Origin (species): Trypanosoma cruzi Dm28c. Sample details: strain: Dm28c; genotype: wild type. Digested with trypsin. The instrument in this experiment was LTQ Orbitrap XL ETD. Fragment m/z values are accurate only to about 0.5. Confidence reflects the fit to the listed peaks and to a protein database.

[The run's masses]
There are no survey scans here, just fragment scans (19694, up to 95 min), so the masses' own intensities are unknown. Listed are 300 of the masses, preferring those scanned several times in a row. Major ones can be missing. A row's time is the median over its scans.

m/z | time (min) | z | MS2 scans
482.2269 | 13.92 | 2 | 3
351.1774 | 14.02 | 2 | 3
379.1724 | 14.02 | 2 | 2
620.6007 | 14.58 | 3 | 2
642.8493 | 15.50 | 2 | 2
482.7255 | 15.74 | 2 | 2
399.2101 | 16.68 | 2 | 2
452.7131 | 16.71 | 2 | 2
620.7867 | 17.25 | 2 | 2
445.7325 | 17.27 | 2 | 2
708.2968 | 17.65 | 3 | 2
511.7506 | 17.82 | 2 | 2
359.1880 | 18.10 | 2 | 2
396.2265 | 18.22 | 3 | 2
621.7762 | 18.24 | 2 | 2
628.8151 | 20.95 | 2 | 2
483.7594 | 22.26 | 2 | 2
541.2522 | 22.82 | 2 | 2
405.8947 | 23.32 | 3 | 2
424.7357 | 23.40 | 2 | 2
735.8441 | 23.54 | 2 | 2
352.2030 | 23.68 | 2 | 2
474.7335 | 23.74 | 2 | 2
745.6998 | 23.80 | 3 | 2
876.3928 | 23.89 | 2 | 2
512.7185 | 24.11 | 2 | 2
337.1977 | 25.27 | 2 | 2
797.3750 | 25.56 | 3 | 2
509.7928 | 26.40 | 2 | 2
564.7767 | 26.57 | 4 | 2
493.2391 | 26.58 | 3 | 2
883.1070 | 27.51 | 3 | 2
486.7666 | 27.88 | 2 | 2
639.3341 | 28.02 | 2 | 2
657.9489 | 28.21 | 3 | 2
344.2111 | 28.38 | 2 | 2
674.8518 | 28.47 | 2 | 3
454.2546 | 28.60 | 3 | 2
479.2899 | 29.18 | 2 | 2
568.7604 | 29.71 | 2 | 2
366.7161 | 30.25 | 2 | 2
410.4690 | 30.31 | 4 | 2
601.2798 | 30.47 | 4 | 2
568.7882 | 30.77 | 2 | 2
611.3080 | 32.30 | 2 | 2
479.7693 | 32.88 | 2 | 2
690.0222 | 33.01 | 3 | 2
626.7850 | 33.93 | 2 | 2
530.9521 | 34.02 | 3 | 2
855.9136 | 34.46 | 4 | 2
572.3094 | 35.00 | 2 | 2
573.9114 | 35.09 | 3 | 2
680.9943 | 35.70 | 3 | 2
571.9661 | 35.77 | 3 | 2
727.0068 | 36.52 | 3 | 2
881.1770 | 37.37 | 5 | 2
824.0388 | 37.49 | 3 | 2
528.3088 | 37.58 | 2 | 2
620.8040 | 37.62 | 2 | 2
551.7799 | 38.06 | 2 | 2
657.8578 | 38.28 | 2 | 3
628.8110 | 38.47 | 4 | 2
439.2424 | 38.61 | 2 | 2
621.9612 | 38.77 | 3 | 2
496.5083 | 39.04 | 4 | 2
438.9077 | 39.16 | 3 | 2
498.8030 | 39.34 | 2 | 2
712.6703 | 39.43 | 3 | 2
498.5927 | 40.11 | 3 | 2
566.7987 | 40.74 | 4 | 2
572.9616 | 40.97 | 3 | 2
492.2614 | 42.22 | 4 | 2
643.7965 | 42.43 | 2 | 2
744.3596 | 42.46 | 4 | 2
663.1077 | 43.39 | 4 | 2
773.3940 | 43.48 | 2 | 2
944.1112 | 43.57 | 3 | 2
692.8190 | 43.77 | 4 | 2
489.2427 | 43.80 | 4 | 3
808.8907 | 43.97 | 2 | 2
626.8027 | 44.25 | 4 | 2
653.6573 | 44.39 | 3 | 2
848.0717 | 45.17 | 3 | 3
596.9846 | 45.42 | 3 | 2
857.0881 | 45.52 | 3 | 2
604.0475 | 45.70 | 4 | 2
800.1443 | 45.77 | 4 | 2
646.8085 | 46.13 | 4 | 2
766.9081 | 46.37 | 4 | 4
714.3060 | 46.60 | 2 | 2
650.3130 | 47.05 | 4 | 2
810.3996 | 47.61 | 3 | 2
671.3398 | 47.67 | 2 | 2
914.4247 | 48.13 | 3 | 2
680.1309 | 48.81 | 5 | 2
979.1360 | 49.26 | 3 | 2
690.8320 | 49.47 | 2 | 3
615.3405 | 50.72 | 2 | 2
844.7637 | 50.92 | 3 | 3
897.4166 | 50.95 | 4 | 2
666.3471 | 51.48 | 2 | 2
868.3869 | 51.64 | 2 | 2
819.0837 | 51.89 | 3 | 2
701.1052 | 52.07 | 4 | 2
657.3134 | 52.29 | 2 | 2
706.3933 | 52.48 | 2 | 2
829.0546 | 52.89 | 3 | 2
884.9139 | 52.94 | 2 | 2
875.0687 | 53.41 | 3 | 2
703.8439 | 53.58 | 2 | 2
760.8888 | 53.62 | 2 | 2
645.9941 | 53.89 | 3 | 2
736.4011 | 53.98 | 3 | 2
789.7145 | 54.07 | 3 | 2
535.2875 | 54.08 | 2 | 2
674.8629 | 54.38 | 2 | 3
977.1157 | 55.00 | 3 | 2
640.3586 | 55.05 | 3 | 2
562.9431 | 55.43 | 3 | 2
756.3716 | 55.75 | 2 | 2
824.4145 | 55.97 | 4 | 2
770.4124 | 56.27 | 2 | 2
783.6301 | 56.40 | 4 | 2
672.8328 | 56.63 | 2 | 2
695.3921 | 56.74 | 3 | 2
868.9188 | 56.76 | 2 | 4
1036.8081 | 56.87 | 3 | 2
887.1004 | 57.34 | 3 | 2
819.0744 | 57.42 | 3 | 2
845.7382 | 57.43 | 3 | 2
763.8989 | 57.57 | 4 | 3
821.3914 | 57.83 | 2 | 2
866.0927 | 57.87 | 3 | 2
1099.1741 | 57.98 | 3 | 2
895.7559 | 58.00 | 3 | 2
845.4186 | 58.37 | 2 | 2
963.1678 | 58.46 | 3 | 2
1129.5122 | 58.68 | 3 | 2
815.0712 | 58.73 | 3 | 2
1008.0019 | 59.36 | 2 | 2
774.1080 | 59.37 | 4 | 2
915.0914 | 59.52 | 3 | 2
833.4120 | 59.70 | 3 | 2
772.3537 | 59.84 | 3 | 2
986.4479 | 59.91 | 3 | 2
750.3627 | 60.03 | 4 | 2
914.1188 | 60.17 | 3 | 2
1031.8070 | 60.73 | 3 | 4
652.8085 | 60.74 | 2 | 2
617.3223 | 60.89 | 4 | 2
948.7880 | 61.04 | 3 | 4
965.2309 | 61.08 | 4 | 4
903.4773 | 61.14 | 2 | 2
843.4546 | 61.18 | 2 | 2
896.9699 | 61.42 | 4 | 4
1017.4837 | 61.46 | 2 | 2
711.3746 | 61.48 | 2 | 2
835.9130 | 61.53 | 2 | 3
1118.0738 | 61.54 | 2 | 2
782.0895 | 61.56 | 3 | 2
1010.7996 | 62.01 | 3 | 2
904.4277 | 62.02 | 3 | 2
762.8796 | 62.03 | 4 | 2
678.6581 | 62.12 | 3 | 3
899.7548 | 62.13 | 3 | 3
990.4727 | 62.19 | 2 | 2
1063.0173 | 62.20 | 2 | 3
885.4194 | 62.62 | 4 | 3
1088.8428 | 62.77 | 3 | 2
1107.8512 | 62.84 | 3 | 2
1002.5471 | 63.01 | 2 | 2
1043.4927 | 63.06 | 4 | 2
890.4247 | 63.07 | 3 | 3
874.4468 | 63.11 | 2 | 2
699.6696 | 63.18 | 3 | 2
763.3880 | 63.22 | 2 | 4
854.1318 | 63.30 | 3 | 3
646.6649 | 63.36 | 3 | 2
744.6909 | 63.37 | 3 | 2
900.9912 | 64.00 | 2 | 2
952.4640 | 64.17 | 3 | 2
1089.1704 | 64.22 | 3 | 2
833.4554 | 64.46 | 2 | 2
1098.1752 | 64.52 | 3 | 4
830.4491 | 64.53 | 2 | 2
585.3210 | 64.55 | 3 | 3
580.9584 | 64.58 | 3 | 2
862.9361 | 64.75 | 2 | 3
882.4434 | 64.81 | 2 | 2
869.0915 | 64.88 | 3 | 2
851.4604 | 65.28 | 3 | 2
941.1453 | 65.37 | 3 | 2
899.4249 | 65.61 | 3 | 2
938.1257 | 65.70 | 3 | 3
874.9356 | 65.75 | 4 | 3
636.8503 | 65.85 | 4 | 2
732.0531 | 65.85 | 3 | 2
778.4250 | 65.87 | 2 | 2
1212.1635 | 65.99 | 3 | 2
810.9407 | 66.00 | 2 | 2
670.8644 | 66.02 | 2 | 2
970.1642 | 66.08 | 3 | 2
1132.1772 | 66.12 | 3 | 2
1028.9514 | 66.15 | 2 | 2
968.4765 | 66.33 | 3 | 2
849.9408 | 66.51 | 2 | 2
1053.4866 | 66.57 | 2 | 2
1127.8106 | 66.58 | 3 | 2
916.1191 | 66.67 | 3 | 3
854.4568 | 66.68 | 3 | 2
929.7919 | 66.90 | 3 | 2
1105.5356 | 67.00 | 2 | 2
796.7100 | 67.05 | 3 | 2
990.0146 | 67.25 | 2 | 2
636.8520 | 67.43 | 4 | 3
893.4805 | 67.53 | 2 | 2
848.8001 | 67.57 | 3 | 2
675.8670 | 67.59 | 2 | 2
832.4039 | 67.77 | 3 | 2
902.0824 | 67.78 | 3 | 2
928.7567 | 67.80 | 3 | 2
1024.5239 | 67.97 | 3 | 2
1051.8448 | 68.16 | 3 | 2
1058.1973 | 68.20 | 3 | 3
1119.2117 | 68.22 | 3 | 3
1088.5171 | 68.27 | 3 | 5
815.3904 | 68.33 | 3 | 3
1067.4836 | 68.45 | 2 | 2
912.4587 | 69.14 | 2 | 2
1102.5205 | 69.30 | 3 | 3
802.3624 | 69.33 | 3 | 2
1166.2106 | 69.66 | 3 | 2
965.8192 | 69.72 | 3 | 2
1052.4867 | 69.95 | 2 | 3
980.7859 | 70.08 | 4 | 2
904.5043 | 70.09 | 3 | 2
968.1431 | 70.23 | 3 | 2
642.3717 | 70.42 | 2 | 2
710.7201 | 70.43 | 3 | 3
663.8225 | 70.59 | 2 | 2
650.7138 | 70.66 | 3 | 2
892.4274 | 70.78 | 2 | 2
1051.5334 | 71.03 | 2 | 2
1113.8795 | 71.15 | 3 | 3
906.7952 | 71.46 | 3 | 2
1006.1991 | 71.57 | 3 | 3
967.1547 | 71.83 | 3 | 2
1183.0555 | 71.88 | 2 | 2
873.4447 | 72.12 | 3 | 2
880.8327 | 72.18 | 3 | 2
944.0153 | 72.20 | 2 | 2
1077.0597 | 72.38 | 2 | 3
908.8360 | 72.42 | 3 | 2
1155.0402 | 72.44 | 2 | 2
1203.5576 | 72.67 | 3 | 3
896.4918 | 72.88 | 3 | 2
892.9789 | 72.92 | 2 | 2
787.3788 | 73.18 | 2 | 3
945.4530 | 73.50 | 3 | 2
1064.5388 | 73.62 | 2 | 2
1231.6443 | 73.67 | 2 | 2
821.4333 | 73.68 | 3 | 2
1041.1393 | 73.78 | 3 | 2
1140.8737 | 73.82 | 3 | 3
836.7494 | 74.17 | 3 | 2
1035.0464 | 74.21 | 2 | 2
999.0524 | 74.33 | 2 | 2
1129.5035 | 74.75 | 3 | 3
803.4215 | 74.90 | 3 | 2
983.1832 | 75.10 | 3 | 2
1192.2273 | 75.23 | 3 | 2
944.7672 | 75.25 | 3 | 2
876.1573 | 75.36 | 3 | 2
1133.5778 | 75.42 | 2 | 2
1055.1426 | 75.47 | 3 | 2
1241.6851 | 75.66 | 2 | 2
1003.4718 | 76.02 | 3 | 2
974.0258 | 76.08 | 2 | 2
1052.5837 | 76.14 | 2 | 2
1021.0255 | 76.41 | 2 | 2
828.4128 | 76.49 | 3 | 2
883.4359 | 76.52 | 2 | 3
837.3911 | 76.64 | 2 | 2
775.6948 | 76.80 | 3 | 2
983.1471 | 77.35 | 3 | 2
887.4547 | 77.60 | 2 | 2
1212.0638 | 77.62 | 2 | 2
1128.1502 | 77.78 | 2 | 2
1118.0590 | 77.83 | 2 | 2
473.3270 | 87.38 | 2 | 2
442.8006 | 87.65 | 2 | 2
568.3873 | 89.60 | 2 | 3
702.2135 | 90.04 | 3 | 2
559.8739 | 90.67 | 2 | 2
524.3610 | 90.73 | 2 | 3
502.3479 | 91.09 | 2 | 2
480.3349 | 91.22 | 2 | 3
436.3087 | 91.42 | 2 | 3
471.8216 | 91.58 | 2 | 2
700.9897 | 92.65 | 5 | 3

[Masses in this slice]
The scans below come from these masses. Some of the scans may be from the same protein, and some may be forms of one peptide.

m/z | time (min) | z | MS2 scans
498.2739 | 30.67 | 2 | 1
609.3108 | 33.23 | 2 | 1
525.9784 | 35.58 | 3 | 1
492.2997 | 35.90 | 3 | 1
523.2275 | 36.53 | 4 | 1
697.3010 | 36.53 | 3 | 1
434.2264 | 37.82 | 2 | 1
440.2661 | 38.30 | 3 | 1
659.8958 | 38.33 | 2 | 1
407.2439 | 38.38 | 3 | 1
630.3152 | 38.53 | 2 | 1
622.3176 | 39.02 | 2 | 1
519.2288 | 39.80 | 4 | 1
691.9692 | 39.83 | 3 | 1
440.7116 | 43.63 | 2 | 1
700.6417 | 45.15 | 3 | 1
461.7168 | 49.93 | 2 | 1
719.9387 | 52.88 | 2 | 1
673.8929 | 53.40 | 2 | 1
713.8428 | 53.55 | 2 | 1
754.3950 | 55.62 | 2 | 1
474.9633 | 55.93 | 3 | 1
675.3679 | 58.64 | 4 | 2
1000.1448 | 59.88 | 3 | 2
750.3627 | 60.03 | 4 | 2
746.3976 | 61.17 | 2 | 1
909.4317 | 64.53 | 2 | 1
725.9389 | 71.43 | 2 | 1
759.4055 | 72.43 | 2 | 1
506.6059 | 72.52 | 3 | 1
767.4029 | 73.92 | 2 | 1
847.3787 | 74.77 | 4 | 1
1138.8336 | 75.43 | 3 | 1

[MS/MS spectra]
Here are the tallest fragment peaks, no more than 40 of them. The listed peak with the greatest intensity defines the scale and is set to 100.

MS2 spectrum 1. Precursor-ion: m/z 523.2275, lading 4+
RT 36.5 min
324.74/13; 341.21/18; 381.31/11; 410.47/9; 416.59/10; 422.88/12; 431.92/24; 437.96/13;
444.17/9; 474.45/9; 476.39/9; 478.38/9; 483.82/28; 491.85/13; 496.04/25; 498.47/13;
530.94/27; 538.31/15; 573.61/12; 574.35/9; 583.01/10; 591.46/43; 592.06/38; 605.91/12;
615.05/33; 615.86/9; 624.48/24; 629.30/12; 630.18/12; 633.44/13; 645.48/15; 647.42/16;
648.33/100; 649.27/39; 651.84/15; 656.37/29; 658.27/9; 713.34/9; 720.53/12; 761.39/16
Fragment ions:
y5: 648.33
y4: 591.46
y5 13C: 649.27
y16³⁺: 592.06
b12²⁺: 615.05
y9²⁺: 530.94
y6: 761.39
y12²⁺: 645.48
y3: 444.17
Sequence: M(+15.99)GIC(+57.02)GEHGGDPTTIGFC(+57.02)HK - 99%
From: Pyruvate, phosphate dikinase (ppdk2, Q9GN79)

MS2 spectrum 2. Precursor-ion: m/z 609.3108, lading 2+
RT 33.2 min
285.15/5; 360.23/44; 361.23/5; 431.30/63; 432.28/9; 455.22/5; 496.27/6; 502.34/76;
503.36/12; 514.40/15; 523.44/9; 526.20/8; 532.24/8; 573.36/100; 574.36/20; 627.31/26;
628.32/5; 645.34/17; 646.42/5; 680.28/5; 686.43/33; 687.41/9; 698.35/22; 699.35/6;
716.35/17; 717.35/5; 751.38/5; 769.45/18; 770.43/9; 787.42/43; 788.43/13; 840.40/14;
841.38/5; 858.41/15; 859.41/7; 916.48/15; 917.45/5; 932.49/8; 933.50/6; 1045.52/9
Fragment ions:
y6: 573.36
y5: 502.34
y4: 431.30
y3: 360.23
y8: 787.42
y7: 686.43
b6-H2O: 627.31
b7-H2O: 698.35
y6 13C: 574.36
b8-H2O or y8-H2O: 769.45
b7: 716.35
b6: 645.34
b9: 858.41
y10-H2O²⁺ or b5-H2O: 514.40
y9: 916.48
b9-H2O: 840.40
y8 13C: 788.43
y5 13C: 503.36
y7 13C: 687.41
y10²⁺: 523.44
y4 13C: 432.28
y10: 1045.52
b5: 532.24
b9 13C: 859.41
b7 13C: 717.35
y9 13C: 917.45
b9-H2O 13C: 841.38
y3 13C: 361.23
b6 13C: 646.42
Sequence: TAEETLAAAGQR - 99%
From: Pyruvate, phosphate dikinase (ppdk2, Q9GN79)

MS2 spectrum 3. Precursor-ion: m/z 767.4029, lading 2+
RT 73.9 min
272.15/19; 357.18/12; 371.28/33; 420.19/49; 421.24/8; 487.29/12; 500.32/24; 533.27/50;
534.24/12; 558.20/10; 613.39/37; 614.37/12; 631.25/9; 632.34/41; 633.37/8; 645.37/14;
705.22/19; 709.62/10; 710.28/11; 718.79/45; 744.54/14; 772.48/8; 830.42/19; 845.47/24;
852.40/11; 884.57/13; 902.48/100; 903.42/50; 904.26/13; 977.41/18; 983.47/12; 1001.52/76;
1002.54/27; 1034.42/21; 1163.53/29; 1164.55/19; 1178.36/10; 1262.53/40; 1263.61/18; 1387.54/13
Fragment ions:
y8: 902.48
y9: 1001.52
b4: 533.27
y8 13C: 903.42
b3: 420.19
b5: 632.34
b11: 1262.53
y5: 613.39
y3: 371.28
b10: 1163.53
y9 13C: 1002.54
y7: 845.47
y4: 500.32
b9: 1034.42
b10 13C: 1164.55
y2: 272.15
b11 13C: 1263.61
y6: 744.54
y8-H2O: 884.57
b4 13C: 534.24
y9-H2O: 983.47
b3 13C: 421.24
b7-H2O: 772.48
b5 13C: 633.37
Sequence: (+42.01)-VDYIVGTMIEVPR - 90%
From: Pyruvate, phosphate dikinase (ppdk2, Q9GN79)

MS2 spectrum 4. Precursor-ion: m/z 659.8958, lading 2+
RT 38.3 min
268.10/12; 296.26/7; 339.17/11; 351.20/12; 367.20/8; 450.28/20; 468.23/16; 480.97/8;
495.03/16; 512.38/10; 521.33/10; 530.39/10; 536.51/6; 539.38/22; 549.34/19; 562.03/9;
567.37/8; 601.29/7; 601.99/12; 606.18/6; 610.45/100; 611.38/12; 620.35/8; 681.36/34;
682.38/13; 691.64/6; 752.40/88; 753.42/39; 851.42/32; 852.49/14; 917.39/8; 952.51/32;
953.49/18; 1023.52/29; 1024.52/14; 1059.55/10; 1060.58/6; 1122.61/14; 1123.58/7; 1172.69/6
Fragment ions:
y6 or y13²⁺: 610.45
y8: 752.40
y8 13C: 753.42
y7: 681.36
y9: 851.42
y10: 952.51
y11: 1023.52
y5: 539.38
b5-H2O: 450.28
b6-H2O: 549.34
y10 13C: 953.49
b5: 468.23
b11²⁺: 495.03
y11 13C: 1024.52
y9 13C: 852.49
y12: 1122.61
y7 13C: 682.38
a3: 268.10
a4: 339.17
y5-H2O or b12-H2O²⁺: 521.33
y11²⁺: 512.38
b12²⁺: 530.39
b12: 1059.55
y12²⁺: 562.03
b4: 367.20
b7-H2O: 620.35
b10: 917.39
b6: 567.37
y13-H2O²⁺: 601.29
y12 13C: 1123.58
b3: 296.26
b12 13C: 1060.58
b13: 1172.69
Sequence: VPVATVAAAHAALK - 99%
From: Pyruvate, phosphate dikinase (ppdk2, Q9GN79)

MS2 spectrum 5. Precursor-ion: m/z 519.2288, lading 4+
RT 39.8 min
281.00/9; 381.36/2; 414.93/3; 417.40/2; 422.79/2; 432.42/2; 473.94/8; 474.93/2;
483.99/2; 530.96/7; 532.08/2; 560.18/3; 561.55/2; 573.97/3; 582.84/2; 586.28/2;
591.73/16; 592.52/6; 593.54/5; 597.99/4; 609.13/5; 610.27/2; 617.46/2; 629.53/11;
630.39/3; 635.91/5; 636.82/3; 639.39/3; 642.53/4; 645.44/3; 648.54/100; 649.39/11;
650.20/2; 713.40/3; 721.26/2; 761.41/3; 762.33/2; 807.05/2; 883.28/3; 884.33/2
Fragment ions:
y5 or b6: 648.54
y4 or y16³⁺: 591.73
y17³⁺: 629.53
y9²⁺: 530.96
y12²⁺: 645.44
y6²⁺: 381.36
Sequence: MGIC(+57.02)GEHGGDPTTIGFC(+57.02)HK - 90%
From: Pyruvate, phosphate dikinase (ppdk2, Q9GN79)

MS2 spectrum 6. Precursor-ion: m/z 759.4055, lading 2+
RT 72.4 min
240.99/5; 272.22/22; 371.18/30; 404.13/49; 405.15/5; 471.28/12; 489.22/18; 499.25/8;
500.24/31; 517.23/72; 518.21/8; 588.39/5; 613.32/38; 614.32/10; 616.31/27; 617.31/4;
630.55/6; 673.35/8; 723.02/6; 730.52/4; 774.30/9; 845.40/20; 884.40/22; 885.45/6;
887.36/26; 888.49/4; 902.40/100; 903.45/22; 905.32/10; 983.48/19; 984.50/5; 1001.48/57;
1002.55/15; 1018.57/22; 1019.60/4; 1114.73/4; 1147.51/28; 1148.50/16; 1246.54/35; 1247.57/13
Compared with scan 3, the neutral mass is about 15.99 Da lighter. The peaks in common include scan 3's y2, y3, y4, y5, y7, y8 and y9. Shifted by that mass: that scan's b3 to 404.13, b4 to 517.23, b5 to 616.31, b9 to 1018.57, b10 to 1147.51.
Fragment ions:
y8: 902.40
b4: 517.23
y9: 1001.48
b3: 404.13
y5: 613.32
b11: 1246.54
y4: 500.24
y3: 371.18
b10: 1147.51
b5: 616.31
b8-H2O: 887.36
y8-H2O: 884.40
y2: 272.22
y8 13C: 903.45
b9: 1018.57
y7: 845.40
y9-H2O: 983.48
a4: 489.22
b10 13C: 1148.50
y9 13C: 1002.55
b11 13C: 1247.57
b8: 905.32
y5 13C: 614.32
b7: 774.30
b6: 673.35
b4 13C: 518.21
b4-H2O: 499.25
b3 13C: 405.15
b2: 240.99
a5: 588.39
b8-H2O 13C: 888.49
y10: 1114.73
b5 13C: 617.31
b9 13C: 1019.60
Sequence: (+26.02)-VDYIVGTMIEVPR - 90%
From: Pyruvate, phosphate dikinase (ppdk2, Q9GN79)

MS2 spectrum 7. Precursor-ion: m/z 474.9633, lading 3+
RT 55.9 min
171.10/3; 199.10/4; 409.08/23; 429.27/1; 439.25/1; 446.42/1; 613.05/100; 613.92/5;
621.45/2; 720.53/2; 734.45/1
Fragment ions:
y11²⁺: 613.05
y11³⁺: 409.08
b2: 199.10
a2: 171.10
Sequence: VVPEIMIPLVGKK - 60%
From: Pyruvate, phosphate dikinase (ppdk2, Q9GN79), if the peptide is right

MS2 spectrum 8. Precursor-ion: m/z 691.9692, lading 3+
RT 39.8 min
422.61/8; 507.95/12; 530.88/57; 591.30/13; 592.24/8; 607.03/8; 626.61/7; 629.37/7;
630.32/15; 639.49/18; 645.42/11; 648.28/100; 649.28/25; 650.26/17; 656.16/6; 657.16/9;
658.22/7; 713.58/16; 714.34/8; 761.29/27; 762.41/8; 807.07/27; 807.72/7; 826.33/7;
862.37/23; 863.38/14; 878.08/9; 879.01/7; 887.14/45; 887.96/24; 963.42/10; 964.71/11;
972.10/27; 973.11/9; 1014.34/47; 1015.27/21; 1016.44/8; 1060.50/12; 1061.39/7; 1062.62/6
The same neutral mass as scan 5, at another charge and at about the same time. The peaks in common include that scan's y9²⁺, y12²⁺ and y17³⁺.
Fragment ions:
y5: 648.28
y9²⁺: 530.88
b10: 1014.34
y16²⁺: 887.14
y18²⁺: 972.10
y15²⁺ or b16-H2O²⁺: 807.07
y6: 761.29
y5 13C: 649.28
y7: 862.37
b10 13C: 1015.27
b14²⁺ or y13²⁺: 713.58
y5-H2O or b6-H2O: 630.32
y7 13C: 863.38
y4: 591.30
b10²⁺: 507.95
y9: 1060.50
y12²⁺: 645.42
b18²⁺: 964.71
y8: 963.42
y16-H2O²⁺: 878.08
b13²⁺: 657.16
b12²⁺: 607.03
y6 13C: 762.41
y9 13C: 1061.39
y17³⁺: 629.37
Sequence: MGIC(+57.02)GEHGGDPTTIGFC(+57.02)HK - 99%
From: Pyruvate, phosphate dikinase (ppdk2, Q9GN79)

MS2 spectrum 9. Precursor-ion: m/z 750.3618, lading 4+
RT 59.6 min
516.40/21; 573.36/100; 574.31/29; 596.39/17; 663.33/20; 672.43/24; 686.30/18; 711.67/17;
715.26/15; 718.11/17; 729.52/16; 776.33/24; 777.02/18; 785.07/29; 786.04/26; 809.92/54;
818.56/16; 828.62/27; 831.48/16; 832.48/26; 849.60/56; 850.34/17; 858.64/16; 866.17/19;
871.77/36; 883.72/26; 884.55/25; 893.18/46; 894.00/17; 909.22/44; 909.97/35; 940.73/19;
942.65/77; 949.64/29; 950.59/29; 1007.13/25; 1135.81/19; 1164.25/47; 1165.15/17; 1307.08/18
Fragment ions:
y5: 573.36
b14²⁺: 849.60
b20²⁺: 1164.25
b15²⁺: 893.18
b24³⁺: 909.22
b23³⁺: 871.77
b13²⁺: 785.07
b16²⁺: 949.64
y5 13C: 574.31
b22³⁺: 828.62
b17²⁺: 1007.13
y6: 672.43
y4: 516.40
b19²⁺: 1135.81
b23²⁺: 1307.08
y8: 858.64
b7: 831.48
y7: 729.52
Sequence: HYC(+57.02)SLGIYSKDPFESIDQEGVGELVR - 99%
From: Pyruvate, phosphate dikinase (ppdk2, Q9GN79)

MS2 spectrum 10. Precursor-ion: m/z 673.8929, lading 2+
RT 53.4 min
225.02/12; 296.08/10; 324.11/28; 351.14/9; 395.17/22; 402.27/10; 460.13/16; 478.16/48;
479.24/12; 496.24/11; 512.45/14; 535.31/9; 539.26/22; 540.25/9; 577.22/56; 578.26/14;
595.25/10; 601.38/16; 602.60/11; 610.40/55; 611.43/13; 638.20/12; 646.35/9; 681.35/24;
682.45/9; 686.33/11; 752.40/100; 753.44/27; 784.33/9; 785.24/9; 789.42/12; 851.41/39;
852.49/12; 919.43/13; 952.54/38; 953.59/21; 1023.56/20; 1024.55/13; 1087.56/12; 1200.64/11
Against scan 4, the neutral mass is about 27.99 Da heavier. Recurring here: that scan's y5, y7, y8, y9, y10, y11 and y11²⁺. Moved by the same mass: that scan's b3 to 324.11, b4 to 395.17, b5 to 496.24, b6 to 595.25, b12 to 1087.56.
Fragment ions:
y8: 752.40
b6-H2O: 577.22
y6: 610.40
b5-H2O: 478.16
y9: 851.41
y10: 952.54
b3: 324.11
y8 13C: 753.44
y7: 681.35
y5: 539.26
b4: 395.17
y10 13C: 953.59
y11: 1023.56
y11²⁺: 512.45
b6-H2O 13C: 578.26
y11 13C: 1024.55
y6 13C: 611.43
b2: 225.02
b12: 1087.56
b5-H2O 13C: 479.24
y9 13C: 852.49
b5: 496.24
b13: 1200.64
b6: 595.25
y4: 402.27
a3: 296.08
y7 13C: 682.45
y5 13C: 540.25
Sequence: (+27.99)-VPVATVAAAHAALK - 75%
From: Pyruvate, phosphate dikinase (ppdk2, Q9GN79), if the peptide is right

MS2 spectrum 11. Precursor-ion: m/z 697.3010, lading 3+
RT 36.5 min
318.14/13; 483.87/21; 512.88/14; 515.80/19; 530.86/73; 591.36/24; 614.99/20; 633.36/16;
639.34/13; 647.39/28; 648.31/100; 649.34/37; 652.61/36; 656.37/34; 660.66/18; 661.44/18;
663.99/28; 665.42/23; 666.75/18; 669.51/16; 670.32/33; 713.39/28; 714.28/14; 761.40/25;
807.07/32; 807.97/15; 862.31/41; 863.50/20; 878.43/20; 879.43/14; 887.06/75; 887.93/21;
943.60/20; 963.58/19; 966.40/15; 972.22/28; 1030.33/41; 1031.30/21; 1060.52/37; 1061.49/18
Same neutral mass as scan 1, at another charge and at about the same time. The peaks in common include scan 1's b12²⁺, y4, y5, y6 and y9²⁺.
Fragment ions:
y5: 648.31
y16²⁺: 887.06
y9²⁺: 530.86
b10: 1030.33
y7: 862.31
y5 13C: 649.34
y9: 1060.52
b13-H2O²⁺: 656.37
y15²⁺: 807.07
y18²⁺ or b18²⁺: 972.22
y6: 761.40
y4: 591.36
b13²⁺: 665.42
b10 13C: 1031.30
b12²⁺: 614.99
y7 13C: 863.50
y17²⁺: 943.60
b10²⁺: 515.80
y9 13C: 1061.49
b3: 318.14
Sequence: M(+15.99)GIC(+57.02)GEHGGDPTTIGFC(+57.02)HK - 99%
From: Pyruvate, phosphate dikinase (ppdk2, Q9GN79)

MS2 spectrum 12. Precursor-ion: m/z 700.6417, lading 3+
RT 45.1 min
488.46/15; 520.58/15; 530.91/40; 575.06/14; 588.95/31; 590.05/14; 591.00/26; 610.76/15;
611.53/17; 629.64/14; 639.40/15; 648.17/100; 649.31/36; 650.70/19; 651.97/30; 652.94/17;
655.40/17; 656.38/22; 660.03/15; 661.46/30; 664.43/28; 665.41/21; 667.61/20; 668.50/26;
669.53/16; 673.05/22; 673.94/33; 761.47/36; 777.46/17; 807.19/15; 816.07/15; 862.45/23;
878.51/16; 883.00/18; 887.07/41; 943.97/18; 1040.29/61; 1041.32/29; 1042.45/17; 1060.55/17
Fragment ions:
y5: 648.17
b10: 1040.29
y16²⁺: 887.07
y9²⁺: 530.91
y5 13C: 649.31
y6: 761.47
b6: 673.94
b13-H2O²⁺: 661.46
b10 13C: 1041.32
y4: 591.00
y7: 862.45
y9: 1060.55
b12-H2O²⁺: 610.76
b10²⁺: 520.58
y15²⁺: 807.19
Sequence: (+26.02)-MGIC(+57.02)GEHGGDPTTIGFC(+57.02)HK - 40%
From: Pyruvate, phosphate dikinase (ppdk2, Q9GN79), if the peptide is right

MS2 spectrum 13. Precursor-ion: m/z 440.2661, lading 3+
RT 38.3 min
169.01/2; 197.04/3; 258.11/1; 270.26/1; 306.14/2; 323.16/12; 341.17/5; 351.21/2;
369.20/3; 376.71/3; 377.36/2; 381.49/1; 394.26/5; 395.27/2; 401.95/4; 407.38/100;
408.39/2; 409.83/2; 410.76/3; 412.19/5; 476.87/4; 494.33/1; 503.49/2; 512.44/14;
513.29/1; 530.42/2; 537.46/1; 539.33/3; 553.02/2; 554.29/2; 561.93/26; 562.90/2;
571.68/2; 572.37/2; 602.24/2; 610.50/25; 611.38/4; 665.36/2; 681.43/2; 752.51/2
Same neutral mass as scan 4, at another charge and at about the same time. Recurring here: that scan's y5, y7, y8, y11²⁺ and y12²⁺.
Fragment ions:
y13³⁺: 407.38
y12²⁺: 561.93
y6 or y13²⁺: 610.50
y11²⁺: 512.44
y7²⁺: 341.17
y10²⁺: 476.87
y5: 539.33
b2: 197.04
y8²⁺: 376.71
y7: 681.43
y8: 752.51
Sequence: VPVATVAAAHAALK - 99%
From: Pyruvate, phosphate dikinase (ppdk2, Q9GN79)

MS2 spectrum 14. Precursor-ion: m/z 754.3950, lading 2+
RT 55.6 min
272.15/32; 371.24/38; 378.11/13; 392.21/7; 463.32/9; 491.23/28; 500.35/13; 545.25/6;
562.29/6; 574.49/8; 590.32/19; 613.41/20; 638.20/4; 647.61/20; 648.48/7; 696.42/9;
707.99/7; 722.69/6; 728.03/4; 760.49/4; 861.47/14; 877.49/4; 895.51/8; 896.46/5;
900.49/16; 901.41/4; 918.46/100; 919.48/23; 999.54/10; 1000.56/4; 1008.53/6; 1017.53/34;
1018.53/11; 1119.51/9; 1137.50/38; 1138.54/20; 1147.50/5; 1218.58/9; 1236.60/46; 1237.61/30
Compared with scan 6, this peptide measures about 10.02 Da lighter. The peaks in common include that scan's y2, y3, y4 and y5. Moved by the same mass: scan 6's b8 to 895.51, b9 to 1008.53, b10 to 1137.50, b11 to 1236.60.
Fragment ions:
y8: 918.46
b11: 1236.60
b10: 1137.50
y3: 371.24
y9: 1017.53
y2: 272.15
b11 13C: 1237.61
b4: 491.23
y8 13C: 919.48
y11²⁺: 647.61
b10 13C: 1138.54
y5: 613.41
b5: 590.32
y8-H2O: 900.49
y7: 861.47
y4: 500.35
b3: 378.11
y9 13C: 1018.53
y9-H2O: 999.54
a4: 463.32
b11-H2O: 1218.58
b10-H2O: 1119.51
b8: 895.51
a5: 562.29
b9: 1008.53
b8 13C: 896.46
y6: 760.49
b8-H2O: 877.49
Sequence: VDYIVGTM(+15.99)IEVPR - 99%
From: Pyruvate, phosphate dikinase (ppdk2, Q9GN79)

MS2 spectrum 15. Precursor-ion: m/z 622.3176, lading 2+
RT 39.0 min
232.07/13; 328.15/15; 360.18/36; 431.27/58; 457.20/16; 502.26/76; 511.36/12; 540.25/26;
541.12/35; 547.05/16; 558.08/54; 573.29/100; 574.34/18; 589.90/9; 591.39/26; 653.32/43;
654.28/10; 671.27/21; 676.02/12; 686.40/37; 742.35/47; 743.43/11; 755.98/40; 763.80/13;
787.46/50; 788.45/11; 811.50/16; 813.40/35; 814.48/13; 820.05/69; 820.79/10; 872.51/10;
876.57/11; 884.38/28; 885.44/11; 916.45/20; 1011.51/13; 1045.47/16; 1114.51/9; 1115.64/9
Against scan 2, the neutral mass is about 26.01 Da heavier. The peaks in common include scan 2's y3, y4, y5, y6, y7, y8, y9 and y10. Moved by the same mass: that scan's b5 to 558.08, b6 to 671.27, b7 to 742.35, b9 to 884.38.
Fragment ions:
y6: 573.29
y5: 502.26
y4: 431.27
b5: 558.08
y8: 787.46
b7: 742.35
b6-H2O: 653.32
y7: 686.40
y3: 360.18
b8: 813.40
b9: 884.38
b5-H2O: 540.25
b6: 671.27
y9: 916.45
y6 13C: 574.34
b4: 457.20
y10: 1045.47
b3: 328.15
b8 13C: 814.48
b9 13C: 885.44
y8 13C: 788.45
b7 13C: 743.43
b6-H2O 13C: 654.28
Sequence: (+26.02)-TAEETLAAAGQR - 90%
From: Pyruvate, phosphate dikinase (ppdk2, Q9GN79)

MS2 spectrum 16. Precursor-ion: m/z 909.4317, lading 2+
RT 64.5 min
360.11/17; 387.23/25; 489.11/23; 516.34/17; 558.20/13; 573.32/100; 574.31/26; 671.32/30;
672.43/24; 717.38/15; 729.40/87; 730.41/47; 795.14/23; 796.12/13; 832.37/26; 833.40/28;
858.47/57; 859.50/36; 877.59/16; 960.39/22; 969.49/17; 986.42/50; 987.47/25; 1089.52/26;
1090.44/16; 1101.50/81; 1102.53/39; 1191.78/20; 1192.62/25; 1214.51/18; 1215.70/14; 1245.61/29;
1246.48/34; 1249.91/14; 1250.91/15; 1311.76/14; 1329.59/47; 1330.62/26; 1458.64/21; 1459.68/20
Relative to scan 9, the neutral mass is about 1180.57 Da lighter. Recurring here: that scan's y4, y5, y6, y7 and y8.
Fragment ions:
y5: 573.32
y7: 729.40
y10: 1101.50
y8: 858.47
y9: 986.42
y12: 1329.59
y7 13C: 730.41
y10 13C: 1102.53
y8 13C: 859.50
b11: 1245.61
y5 13C: 574.31
b9: 1089.52
b7: 832.37
y12 13C: 1330.62
y3: 387.23
y9 13C: 987.47
y6: 672.43
b4: 489.11
b8: 960.39
y13: 1458.64
y13 13C: 1459.68
y11: 1214.51
b3: 360.11
y4: 516.34
y9-NH3: 969.49
b9 13C: 1090.44
b6: 717.38
y11 13C: 1215.70
Sequence: DPFES(+27.99)IDQEGVGELVR - 90%
From: Pyruvate, phosphate dikinase (ppdk2, Q9GN79)

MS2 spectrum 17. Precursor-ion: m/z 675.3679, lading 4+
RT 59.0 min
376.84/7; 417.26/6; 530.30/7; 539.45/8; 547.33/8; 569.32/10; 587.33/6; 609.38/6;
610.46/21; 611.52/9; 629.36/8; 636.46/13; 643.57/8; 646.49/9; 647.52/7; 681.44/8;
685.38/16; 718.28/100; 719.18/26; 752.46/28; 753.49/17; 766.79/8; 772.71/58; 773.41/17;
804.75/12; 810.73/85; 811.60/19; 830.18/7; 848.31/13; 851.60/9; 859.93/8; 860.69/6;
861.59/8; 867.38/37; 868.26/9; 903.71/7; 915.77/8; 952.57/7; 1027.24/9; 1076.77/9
Against scan 4, this peptide measures about 1379.67 Da heavier. The peaks in common include that scan's y5, y7, y8, y9 and y10.
Fragment ions:
y21³⁺: 718.28
y23³⁺: 810.73
y22³⁺: 772.71
y25³⁺: 867.38
y8: 752.46
y6: 610.46
y8 13C: 753.49
y20³⁺: 685.38
y24³⁺: 848.31
y20²⁺: 1027.24
y9: 851.60
y21²⁺: 1076.77
y6 13C: 611.52
b6: 646.49
b6-NH3: 629.36
b5: 547.33
y7: 681.44
y5: 539.45
y17²⁺: 859.93
b17-H2O²⁺: 915.77
y18²⁺: 903.71
y8²⁺: 376.84
b5-NH3: 530.30
y10: 952.57
Sequence: VGLNYVSC(+57.02)SPFRVPVATVAAAHAALK - 99%
From: Pyruvate, phosphate dikinase (ppdk2, Q9GN79)

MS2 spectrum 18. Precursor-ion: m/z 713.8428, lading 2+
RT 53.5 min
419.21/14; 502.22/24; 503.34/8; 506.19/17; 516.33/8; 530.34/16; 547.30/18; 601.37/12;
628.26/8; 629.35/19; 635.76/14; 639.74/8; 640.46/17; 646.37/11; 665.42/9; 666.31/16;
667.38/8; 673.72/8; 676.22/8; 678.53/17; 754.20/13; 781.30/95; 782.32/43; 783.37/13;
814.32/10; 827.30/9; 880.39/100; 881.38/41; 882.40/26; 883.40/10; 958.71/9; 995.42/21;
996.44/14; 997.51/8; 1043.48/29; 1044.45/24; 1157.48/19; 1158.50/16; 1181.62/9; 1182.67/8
Fragment ions:
y7: 880.39
y6: 781.30
y6 13C: 782.32
y7 13C: 881.38
y8: 1043.48
y9: 1157.48
b6-NH3: 629.35
b5: 547.30
y4: 506.19
b5-NH3: 530.34
y9 13C: 1158.50
y5: 666.31
y3: 419.21
y10²⁺: 635.76
b6: 646.37
y5 13C: 667.38
b6-H2O: 628.26
Sequence: VGLNYVS(+27.99)C(+57.02)SPFR - 85%
From: Pyruvate, phosphate dikinase (ppdk2, Q9GN79)

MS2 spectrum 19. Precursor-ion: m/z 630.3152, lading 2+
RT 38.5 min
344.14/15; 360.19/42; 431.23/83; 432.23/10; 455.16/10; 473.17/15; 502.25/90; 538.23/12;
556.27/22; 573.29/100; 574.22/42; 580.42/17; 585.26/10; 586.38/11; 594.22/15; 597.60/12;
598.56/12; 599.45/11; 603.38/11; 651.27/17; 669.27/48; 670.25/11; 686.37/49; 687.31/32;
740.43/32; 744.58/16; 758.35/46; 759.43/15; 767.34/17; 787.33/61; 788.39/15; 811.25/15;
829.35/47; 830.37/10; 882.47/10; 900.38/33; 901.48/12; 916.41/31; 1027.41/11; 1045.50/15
Compared with scan 2, the neutral mass is about 42.01 Da heavier. Shared peaks include scan 2's y3, y4, y5, y6, y7, y8, y9 and y10. Shifted by that mass: that scan's b7 to 758.35, b9 to 900.38.
Fragment ions:
y6: 573.29
y5: 502.25
y4: 431.23
y8: 787.33
y7: 686.37
b6-H2O: 669.27
b8: 829.35
b7: 758.35
y3: 360.19
b9: 900.38
y9: 916.41
b5-H2O or y6-NH3: 556.27
y8 13C: 788.39
b7 13C: 759.43
y10: 1045.50
b4: 473.17
b3: 344.14
b9 13C: 901.48
b6-H2O 13C: 670.25
b9-H2O: 882.47
y4 13C: 432.23
b8 13C: 830.37
b4-H2O: 455.16
Sequence: (+42.01)-TAEETLAAAGQR - 90%
From: Pyruvate, phosphate dikinase (ppdk2, Q9GN79)

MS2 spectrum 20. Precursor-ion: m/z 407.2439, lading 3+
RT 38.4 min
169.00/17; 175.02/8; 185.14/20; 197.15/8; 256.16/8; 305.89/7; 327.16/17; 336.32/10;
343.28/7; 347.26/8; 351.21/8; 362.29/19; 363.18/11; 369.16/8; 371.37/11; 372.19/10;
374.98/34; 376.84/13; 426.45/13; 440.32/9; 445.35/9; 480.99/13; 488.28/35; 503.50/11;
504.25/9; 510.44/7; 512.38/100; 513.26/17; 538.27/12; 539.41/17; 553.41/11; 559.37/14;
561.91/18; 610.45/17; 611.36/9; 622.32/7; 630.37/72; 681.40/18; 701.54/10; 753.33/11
Compared with scan 13, the neutral mass is about 99.07 Da lighter. The peaks in common include scan 13's y8²⁺, y11²⁺ and y12²⁺.
Fragment ions:
y11²⁺: 512.38
y12³⁺: 374.98
y12²⁺: 561.91
y7 or b8: 681.40
y5 or b6: 539.41
y6 or b7: 610.45
y8²⁺: 376.84
y9²⁺: 426.45
b11²⁺: 480.99
y11-H2O²⁺: 503.50
b10²⁺: 445.35
a5: 440.32
b4-H2O: 351.21
b2: 197.15
Sequence: PVATVAAAHAALK - 99%
From: Pyruvate, phosphate dikinase (ppdk2, Q9GN79)

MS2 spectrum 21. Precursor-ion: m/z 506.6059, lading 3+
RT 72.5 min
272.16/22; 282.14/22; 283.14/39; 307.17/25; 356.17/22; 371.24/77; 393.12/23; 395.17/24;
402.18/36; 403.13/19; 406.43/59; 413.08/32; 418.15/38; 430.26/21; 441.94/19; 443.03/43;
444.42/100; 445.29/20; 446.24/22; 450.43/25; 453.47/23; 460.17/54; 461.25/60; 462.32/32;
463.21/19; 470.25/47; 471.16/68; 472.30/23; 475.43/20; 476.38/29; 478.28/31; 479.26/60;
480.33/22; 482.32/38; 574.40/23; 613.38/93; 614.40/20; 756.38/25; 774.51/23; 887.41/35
Fragment ions: nothing assigned
Sequence: no confident match

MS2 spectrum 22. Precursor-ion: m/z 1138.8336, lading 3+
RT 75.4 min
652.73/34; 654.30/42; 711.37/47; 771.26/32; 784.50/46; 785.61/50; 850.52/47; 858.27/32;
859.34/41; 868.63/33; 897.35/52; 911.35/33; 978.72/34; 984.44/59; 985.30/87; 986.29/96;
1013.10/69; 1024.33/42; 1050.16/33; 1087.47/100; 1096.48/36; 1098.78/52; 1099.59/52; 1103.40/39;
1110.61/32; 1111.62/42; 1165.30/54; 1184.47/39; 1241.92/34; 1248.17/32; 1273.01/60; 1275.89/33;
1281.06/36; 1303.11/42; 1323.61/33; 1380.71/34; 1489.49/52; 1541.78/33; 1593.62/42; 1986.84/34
Fragment ions:
y9: 1087.47
y8: 986.29
y17²⁺: 985.30
b10: 984.44
b28²⁺: 1489.49
y6: 711.37
b8: 784.50
b15: 1593.62
y5: 654.30
b12: 1184.47
y16²⁺: 911.35
y7: 858.27
Sequence: AAITADQIAEEADFFSFGTNDLTQM(+15.99)GC(+57.02)GFS(+27.99)R - 35%
From: Pyruvate, phosphate dikinase (ppdk2, Q9GN79), if the peptide is right

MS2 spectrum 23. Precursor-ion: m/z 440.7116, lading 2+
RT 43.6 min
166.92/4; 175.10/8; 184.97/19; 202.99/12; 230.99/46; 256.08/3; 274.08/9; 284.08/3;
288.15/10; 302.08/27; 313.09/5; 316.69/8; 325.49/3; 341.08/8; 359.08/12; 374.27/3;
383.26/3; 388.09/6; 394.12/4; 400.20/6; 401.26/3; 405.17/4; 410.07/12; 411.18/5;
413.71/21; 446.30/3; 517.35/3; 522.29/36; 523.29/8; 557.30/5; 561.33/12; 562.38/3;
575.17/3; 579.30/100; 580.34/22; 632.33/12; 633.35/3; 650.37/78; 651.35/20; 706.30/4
Fragment ions:
y5: 579.30
y6: 650.37
b2: 230.99
y4: 522.29
b3: 302.08
y5 13C: 580.34
y6 13C: 651.35
b4: 359.08
a2: 202.99
y5-H2O: 561.33
y6-H2O: 632.33
y2: 288.15
a3: 274.08
y1: 175.10
y6-H2O²⁺: 316.69
b4-H2O: 341.08
y4 13C: 523.29
b7: 706.30
b6-H2O: 575.17
y5-H2O 13C: 562.38
y7²⁺: 383.26
b3-H2O: 284.08
Sequence: DDAGSFLR - 99%
From: Pyruvate, phosphate dikinase (ppdk2, Q9GN79)

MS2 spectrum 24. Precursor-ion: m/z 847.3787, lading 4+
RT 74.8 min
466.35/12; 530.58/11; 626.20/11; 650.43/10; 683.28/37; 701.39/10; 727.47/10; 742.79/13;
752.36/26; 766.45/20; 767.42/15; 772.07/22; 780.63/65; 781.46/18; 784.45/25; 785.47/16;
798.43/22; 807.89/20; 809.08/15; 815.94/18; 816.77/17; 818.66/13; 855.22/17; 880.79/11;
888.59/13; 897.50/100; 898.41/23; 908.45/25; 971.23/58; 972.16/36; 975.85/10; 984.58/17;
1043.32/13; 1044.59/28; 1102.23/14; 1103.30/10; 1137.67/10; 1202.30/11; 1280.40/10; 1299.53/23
Fragment ions:
y16²⁺: 897.50
y14²⁺: 780.63
y17²⁺: 971.23
y6: 683.28
y18²⁺: 1044.59
b8: 784.45
b13: 1299.53
b8-H2O: 766.45
b10: 984.58
y19²⁺: 1102.23
y4: 466.35
y21²⁺: 1202.30
y5: 626.20
y20²⁺: 1137.67
y12²⁺: 701.39
Sequence: AAITADQIAEEADFFSFGTNDLTQM(+15.99)GC(+57.02)GFSR - 90%
From: Pyruvate, phosphate dikinase (ppdk2, Q9GN79)

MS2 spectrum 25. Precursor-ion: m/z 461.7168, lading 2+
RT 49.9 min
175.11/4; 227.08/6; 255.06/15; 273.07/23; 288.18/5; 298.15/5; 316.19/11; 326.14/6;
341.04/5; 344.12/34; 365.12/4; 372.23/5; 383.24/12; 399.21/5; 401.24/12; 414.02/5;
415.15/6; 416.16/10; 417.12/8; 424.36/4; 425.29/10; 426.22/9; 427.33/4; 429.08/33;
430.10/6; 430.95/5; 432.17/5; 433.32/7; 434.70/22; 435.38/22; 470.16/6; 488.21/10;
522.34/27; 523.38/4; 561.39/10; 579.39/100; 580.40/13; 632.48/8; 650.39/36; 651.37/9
Compared with scan 23, the neutral mass is about 42.01 Da heavier. Recurring here: that scan's y1, y2, y4, y5 and y6. Moved by the same mass: scan 23's b2 to 273.07, b3 to 344.12, b4 to 401.24.
Fragment ions:
y5: 579.39
y6: 650.39
b3: 344.12
y4: 522.34
b2: 273.07
y3: 435.38
b2-H2O: 255.06
y5 13C: 580.40
b4: 401.24
y7²⁺ or b4-H2O: 383.24
a3: 316.19
y5-H2O: 561.39
b5: 488.21
y6 13C: 651.37
b5-H2O: 470.16
b3-H2O: 326.14
y2: 288.18
y1: 175.11
y4 13C: 523.38
Sequence: (+42.01)-DDAGSFLR - 90%
From: Pyruvate, phosphate dikinase (ppdk2, Q9GN79)

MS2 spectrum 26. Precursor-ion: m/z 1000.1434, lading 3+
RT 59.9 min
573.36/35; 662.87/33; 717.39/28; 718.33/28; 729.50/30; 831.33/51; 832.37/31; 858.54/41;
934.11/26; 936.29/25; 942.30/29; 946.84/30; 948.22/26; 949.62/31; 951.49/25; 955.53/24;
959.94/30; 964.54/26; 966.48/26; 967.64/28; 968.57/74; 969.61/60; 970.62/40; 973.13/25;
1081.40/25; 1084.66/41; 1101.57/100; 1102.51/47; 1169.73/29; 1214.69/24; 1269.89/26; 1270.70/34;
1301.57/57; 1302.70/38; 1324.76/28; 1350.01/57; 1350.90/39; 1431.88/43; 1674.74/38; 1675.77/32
Same neutral mass as scan 9, at another charge and at about the same time. Shared peaks include scan 9's b7, b16²⁺, y5, y7 and y8.
Fragment ions:
y10: 1101.57
y12: 1301.57
y24²⁺: 1350.01
b7: 831.33
y10 13C: 1102.51
y19²⁺: 1084.66
y8: 858.54
y12 13C: 1302.70
y15: 1674.74
y5: 573.36
b11²⁺: 662.87
y15 13C: 1675.77
b16²⁺: 949.62
b7 13C: 832.37
y7: 729.50
y17²⁺: 959.94
b25³⁺: 942.30
y21²⁺: 1169.73
b6: 718.33
b11: 1324.76
a8: 966.48
y23²⁺: 1269.89
b9: 1081.40
y11: 1214.69
Sequence: HYC(+57.02)SLGIYSKDPFESIDQEGVGELVR - 99%
From: Pyruvate, phosphate dikinase (ppdk2, Q9GN79)

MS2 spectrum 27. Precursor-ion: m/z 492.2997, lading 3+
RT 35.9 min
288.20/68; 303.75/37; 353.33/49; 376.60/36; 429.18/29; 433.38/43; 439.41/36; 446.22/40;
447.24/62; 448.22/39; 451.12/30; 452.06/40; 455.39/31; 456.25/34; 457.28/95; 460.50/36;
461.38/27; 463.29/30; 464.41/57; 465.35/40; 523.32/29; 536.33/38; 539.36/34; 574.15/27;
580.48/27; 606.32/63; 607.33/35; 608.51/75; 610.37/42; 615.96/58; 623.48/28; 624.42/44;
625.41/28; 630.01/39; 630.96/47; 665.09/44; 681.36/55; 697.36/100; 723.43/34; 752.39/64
Compared with scan 4, the neutral mass is about 156.10 Da heavier. Recurring here: that scan's y5, y7 and y8. Moved by the same mass, divided by the ion's charge: scan 4's b4 to 523.32 (b5 here), b5 to 624.42 (b6 here), b6 to 723.43 (b7 here), b12²⁺ to 608.51 (b13²⁺ here).
Fragment ions:
b13²⁺: 608.51
y8: 752.39
y7: 681.36
b6: 624.42
b14²⁺: 665.09
b9²⁺: 433.38
y6: 610.37
y5: 539.36
b7: 723.43
b5: 523.32
Sequence: RVPVATVAAAHAALK - 99%
From: Pyruvate, phosphate dikinase (ppdk2, Q9GN79)

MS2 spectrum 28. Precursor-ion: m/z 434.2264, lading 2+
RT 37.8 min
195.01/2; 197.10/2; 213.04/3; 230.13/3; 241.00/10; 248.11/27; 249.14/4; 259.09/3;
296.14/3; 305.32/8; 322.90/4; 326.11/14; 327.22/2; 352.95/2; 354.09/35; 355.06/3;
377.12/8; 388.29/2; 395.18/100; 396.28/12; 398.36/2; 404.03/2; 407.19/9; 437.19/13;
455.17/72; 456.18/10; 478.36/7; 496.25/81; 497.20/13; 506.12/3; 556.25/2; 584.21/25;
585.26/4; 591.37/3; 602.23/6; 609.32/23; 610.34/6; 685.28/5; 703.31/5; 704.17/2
Fragment ions:
y3: 395.18
y4: 496.25
b4-H2O: 455.17
b3-H2O: 354.09
y2: 248.11
y5: 609.32
y4 13C: 497.20
y3 13C: 396.28
b2-H2O: 241.00
b4-H2O 13C: 456.18
y3-H2O: 377.12
y4-H2O: 478.36
y5 13C: 610.34
b5-H2O: 602.23
b6-H2O: 703.31
b2: 259.09
y2-H2O: 230.13
y5-H2O: 591.37
b3-H2O 13C: 355.06
b6-H2O 13C: 704.17
Sequence: EELTFTK - 99%
From: Pyruvate, phosphate dikinase (ppdk2, Q9GN79)

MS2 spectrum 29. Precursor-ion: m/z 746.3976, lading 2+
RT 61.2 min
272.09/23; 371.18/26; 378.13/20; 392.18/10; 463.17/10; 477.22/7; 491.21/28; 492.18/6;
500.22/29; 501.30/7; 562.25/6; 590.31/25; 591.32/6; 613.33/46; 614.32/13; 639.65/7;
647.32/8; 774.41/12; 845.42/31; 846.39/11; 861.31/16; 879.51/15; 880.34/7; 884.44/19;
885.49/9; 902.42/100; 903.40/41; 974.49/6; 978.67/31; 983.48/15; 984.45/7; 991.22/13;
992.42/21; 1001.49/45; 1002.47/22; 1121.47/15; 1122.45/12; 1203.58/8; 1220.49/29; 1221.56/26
Against scan 14, the neutral mass is about 15.99 Da lighter. Shared peaks include scan 14's b3, b4, b5, y2, y3, y4 and y5. Moved by the same mass: that scan's b8 to 879.51, b9 to 992.42, b10 to 1121.47, b11 to 1220.49, y7 to 845.42.
Fragment ions:
y8: 902.42
y5: 613.33
y9: 1001.49
y8 13C: 903.40
y7: 845.42
b11: 1220.49
y4: 500.22
b4: 491.21
y3: 371.18
b11 13C: 1221.56
b5: 590.31
y2: 272.09
y9 13C: 1002.47
b9: 992.42
b3: 378.13
y8-H2O: 884.44
b8-H2O: 861.31
b10: 1121.47
b8: 879.51
y9-H2O: 983.48
y5 13C: 614.32
b10 13C: 1122.45
y7 13C: 846.39
a4: 463.17
y8-H2O 13C: 885.49
b6: 647.32
y11²⁺: 639.65
b8 13C: 880.34
a5: 562.25
b9-H2O: 974.49
b5 13C: 591.32
b4 13C: 492.18
Sequence: VDYIVGTMIEVPR - 99%
From: Pyruvate, phosphate dikinase (ppdk2, Q9GN79)

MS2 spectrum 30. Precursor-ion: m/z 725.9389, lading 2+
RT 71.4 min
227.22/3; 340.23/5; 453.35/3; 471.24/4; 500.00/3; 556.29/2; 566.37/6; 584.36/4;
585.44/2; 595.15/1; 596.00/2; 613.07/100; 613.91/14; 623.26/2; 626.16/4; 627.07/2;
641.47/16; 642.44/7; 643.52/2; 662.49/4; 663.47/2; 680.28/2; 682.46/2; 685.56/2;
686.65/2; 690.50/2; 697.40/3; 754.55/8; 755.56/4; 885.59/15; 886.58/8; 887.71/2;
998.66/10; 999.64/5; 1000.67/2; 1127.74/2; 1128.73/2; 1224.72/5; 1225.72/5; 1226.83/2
Fragment ions:
y11²⁺: 613.07
y6: 641.47
y8: 885.59
y9: 998.66
y7: 754.55
y8 13C: 886.58
y6 13C: 642.44
b5: 566.37
y9 13C: 999.64
y11: 1224.72
y11 13C: 1225.72
y12²⁺: 662.49
y7 13C: 755.56
b6: 697.40
b4: 453.35
b2: 227.22
y9²⁺: 500.00
Sequence: (+27.99)-VVPEIMIPLVGKK - 85%
From: Pyruvate, phosphate dikinase (ppdk2, Q9GN79)

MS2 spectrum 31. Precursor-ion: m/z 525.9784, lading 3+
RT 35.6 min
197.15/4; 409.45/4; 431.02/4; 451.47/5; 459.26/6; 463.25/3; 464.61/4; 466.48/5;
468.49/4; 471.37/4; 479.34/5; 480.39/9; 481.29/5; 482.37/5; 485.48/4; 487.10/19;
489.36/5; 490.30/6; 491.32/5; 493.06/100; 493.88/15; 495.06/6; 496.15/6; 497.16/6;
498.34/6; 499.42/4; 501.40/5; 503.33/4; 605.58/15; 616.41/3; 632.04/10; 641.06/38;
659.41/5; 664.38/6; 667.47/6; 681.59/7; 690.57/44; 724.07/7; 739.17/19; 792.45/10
Relative to scan 13, this peptide measures about 257.14 Da heavier. Shared peaks include that scan's b2. Shifted by that mass, divided by the ion's charge: scan 13's y10²⁺ to 605.58 (y12²⁺ here), y11²⁺ to 641.06 (y13²⁺ here), y12²⁺ to 690.57 (y14²⁺ here), y13³⁺ to 493.06 (y15³⁺ here).
Fragment ions:
y15³⁺: 493.06
y14²⁺: 690.57
y13²⁺: 641.06
y15²⁺: 739.17
y15-H2O³⁺: 487.10
y12²⁺: 605.58
y13-H2O²⁺: 632.04
b10²⁺: 459.26
y6: 659.41
b2: 197.15
Sequence: VPVATVAAAHAALKEK - 90%
From: Pyruvate, phosphate dikinase (ppdk2, Q9GN79)

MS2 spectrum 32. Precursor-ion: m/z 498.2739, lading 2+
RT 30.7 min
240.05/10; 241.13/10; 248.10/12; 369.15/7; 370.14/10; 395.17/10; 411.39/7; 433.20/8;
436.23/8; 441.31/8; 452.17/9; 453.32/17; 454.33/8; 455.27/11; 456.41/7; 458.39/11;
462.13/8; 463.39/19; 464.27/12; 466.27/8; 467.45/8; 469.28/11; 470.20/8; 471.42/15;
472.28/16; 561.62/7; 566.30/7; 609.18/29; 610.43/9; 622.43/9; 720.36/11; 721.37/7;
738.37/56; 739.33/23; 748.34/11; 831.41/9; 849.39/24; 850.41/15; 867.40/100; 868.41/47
Relative to scan 28, the neutral mass is about 128.10 Da heavier. Recurring here: that scan's y2, y3 and y5.
Fragment ions:
y7: 867.40
y6: 738.37
y7 13C: 868.41
y5: 609.18
b7: 849.39
y6 13C: 739.33
a4: 472.28
y2: 248.10
b6: 748.34
y6-H2O or a6: 720.36
b2-NH3: 241.13
y3: 395.17
b3-NH3: 370.14
b2-H2O: 240.05
b7-H2O: 831.41
b3-H2O: 369.15
Sequence: KEELTFTK - 99%
From: Pyruvate, phosphate dikinase (ppdk2, Q9GN79)

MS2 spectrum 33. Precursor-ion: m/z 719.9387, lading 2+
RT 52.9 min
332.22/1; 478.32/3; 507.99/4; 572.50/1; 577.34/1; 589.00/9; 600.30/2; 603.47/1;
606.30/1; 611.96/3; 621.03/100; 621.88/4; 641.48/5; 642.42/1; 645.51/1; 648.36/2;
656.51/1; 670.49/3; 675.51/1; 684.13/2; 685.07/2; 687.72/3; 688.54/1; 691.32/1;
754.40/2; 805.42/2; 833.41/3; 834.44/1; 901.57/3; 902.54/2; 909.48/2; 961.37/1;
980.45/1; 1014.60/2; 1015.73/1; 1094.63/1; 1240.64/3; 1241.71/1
Fragment ions:
y11²⁺: 621.03
y6: 641.48
y9²⁺: 507.99
y12²⁺: 670.49
y11-H2O²⁺: 611.96
y8: 901.57
y11: 1240.64
y9: 1014.60
y7: 754.40
y8 13C: 902.54
y6 13C: 642.42
y11 13C: 1241.71
y9 13C: 1015.73
Sequence: VVPEIM(+15.99)IPLVGKK - 99%
From: Pyruvate, phosphate dikinase (ppdk2, Q9GN79)

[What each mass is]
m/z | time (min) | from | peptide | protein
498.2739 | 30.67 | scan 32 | KEELTFTK | ppdk2
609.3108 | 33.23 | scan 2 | TAEETLAAAGQR | ppdk2
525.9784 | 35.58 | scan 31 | VPVATVAAAHAALKEK | ppdk2
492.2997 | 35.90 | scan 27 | RVPVATVAAAHAALK | ppdk2
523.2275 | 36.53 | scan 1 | M(+15.99)GIC(+57.02)GEHGGDPTTIGFC(+57.02)HK | ppdk2
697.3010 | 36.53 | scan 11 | M(+15.99)GIC(+57.02)GEHGGDPTTIGFC(+57.02)HK | ppdk2
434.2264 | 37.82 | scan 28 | EELTFTK | ppdk2
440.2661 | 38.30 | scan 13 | VPVATVAAAHAALK | ppdk2
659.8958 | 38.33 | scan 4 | VPVATVAAAHAALK | ppdk2
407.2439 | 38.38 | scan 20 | PVATVAAAHAALK | ppdk2
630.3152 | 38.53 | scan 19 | (+42.01)-TAEETLAAAGQR | ppdk2
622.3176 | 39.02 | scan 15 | (+26.02)-TAEETLAAAGQR | ppdk2
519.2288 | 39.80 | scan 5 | MGIC(+57.02)GEHGGDPTTIGFC(+57.02)HK | ppdk2
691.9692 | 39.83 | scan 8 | MGIC(+57.02)GEHGGDPTTIGFC(+57.02)HK | ppdk2
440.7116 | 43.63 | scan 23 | DDAGSFLR | ppdk2
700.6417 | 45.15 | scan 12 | (+26.02)-MGIC(+57.02)GEHGGDPTTIGFC(+57.02)HK (only a guess) | ppdk2, if the peptide is right
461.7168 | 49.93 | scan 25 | (+42.01)-DDAGSFLR | ppdk2
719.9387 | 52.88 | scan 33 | VVPEIM(+15.99)IPLVGKK | ppdk2
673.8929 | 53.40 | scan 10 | (+27.99)-VPVATVAAAHAALK (uncertain) | ppdk2, if the peptide is right
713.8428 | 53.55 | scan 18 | VGLNYVS(+27.99)C(+57.02)SPFR | ppdk2
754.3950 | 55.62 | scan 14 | VDYIVGTM(+15.99)IEVPR | ppdk2
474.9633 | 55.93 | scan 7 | VVPEIMIPLVGKK (uncertain) | ppdk2, if the peptide is right
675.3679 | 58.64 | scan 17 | VGLNYVSC(+57.02)SPFRVPVATVAAAHAALK | ppdk2
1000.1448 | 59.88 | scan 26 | HYC(+57.02)SLGIYSKDPFESIDQEGVGELVR | ppdk2
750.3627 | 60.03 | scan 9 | HYC(+57.02)SLGIYSKDPFESIDQEGVGELVR | ppdk2
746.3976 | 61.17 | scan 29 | VDYIVGTMIEVPR | ppdk2
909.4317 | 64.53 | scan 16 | DPFES(+27.99)IDQEGVGELVR | ppdk2
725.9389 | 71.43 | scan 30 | (+27.99)-VVPEIMIPLVGKK | ppdk2
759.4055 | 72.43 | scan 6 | (+26.02)-VDYIVGTMIEVPR | ppdk2
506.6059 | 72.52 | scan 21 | unlabelled | -
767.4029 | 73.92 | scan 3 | (+42.01)-VDYIVGTMIEVPR | ppdk2
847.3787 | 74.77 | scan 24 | AAITADQIAEEADFFSFGTNDLTQM(+15.99)GC(+57.02)GFSR | ppdk2
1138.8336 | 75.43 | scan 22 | AAITADQIAEEADFFSFGTNDLTQM(+15.99)GC(+57.02)GFS(+27.99)R (only a guess) | ppdk2, if the peptide is right

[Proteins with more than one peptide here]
- Scans 1, 2, 3, 4, 5, 6, 8, 9, 11, 13, 14, 15, 16, 17, 18, 19, 20, 23, 24, 25, 26, 27, 28, 29, 30, 31, 32 and 33: 16 peptides of Pyruvate, phosphate dikinase (ppdk2, Q9GN79). These scans cover residues 724-743, 749-838 and 853-899 of its 913 residues. Scans 7, 10, 12 and 22 may belong here too.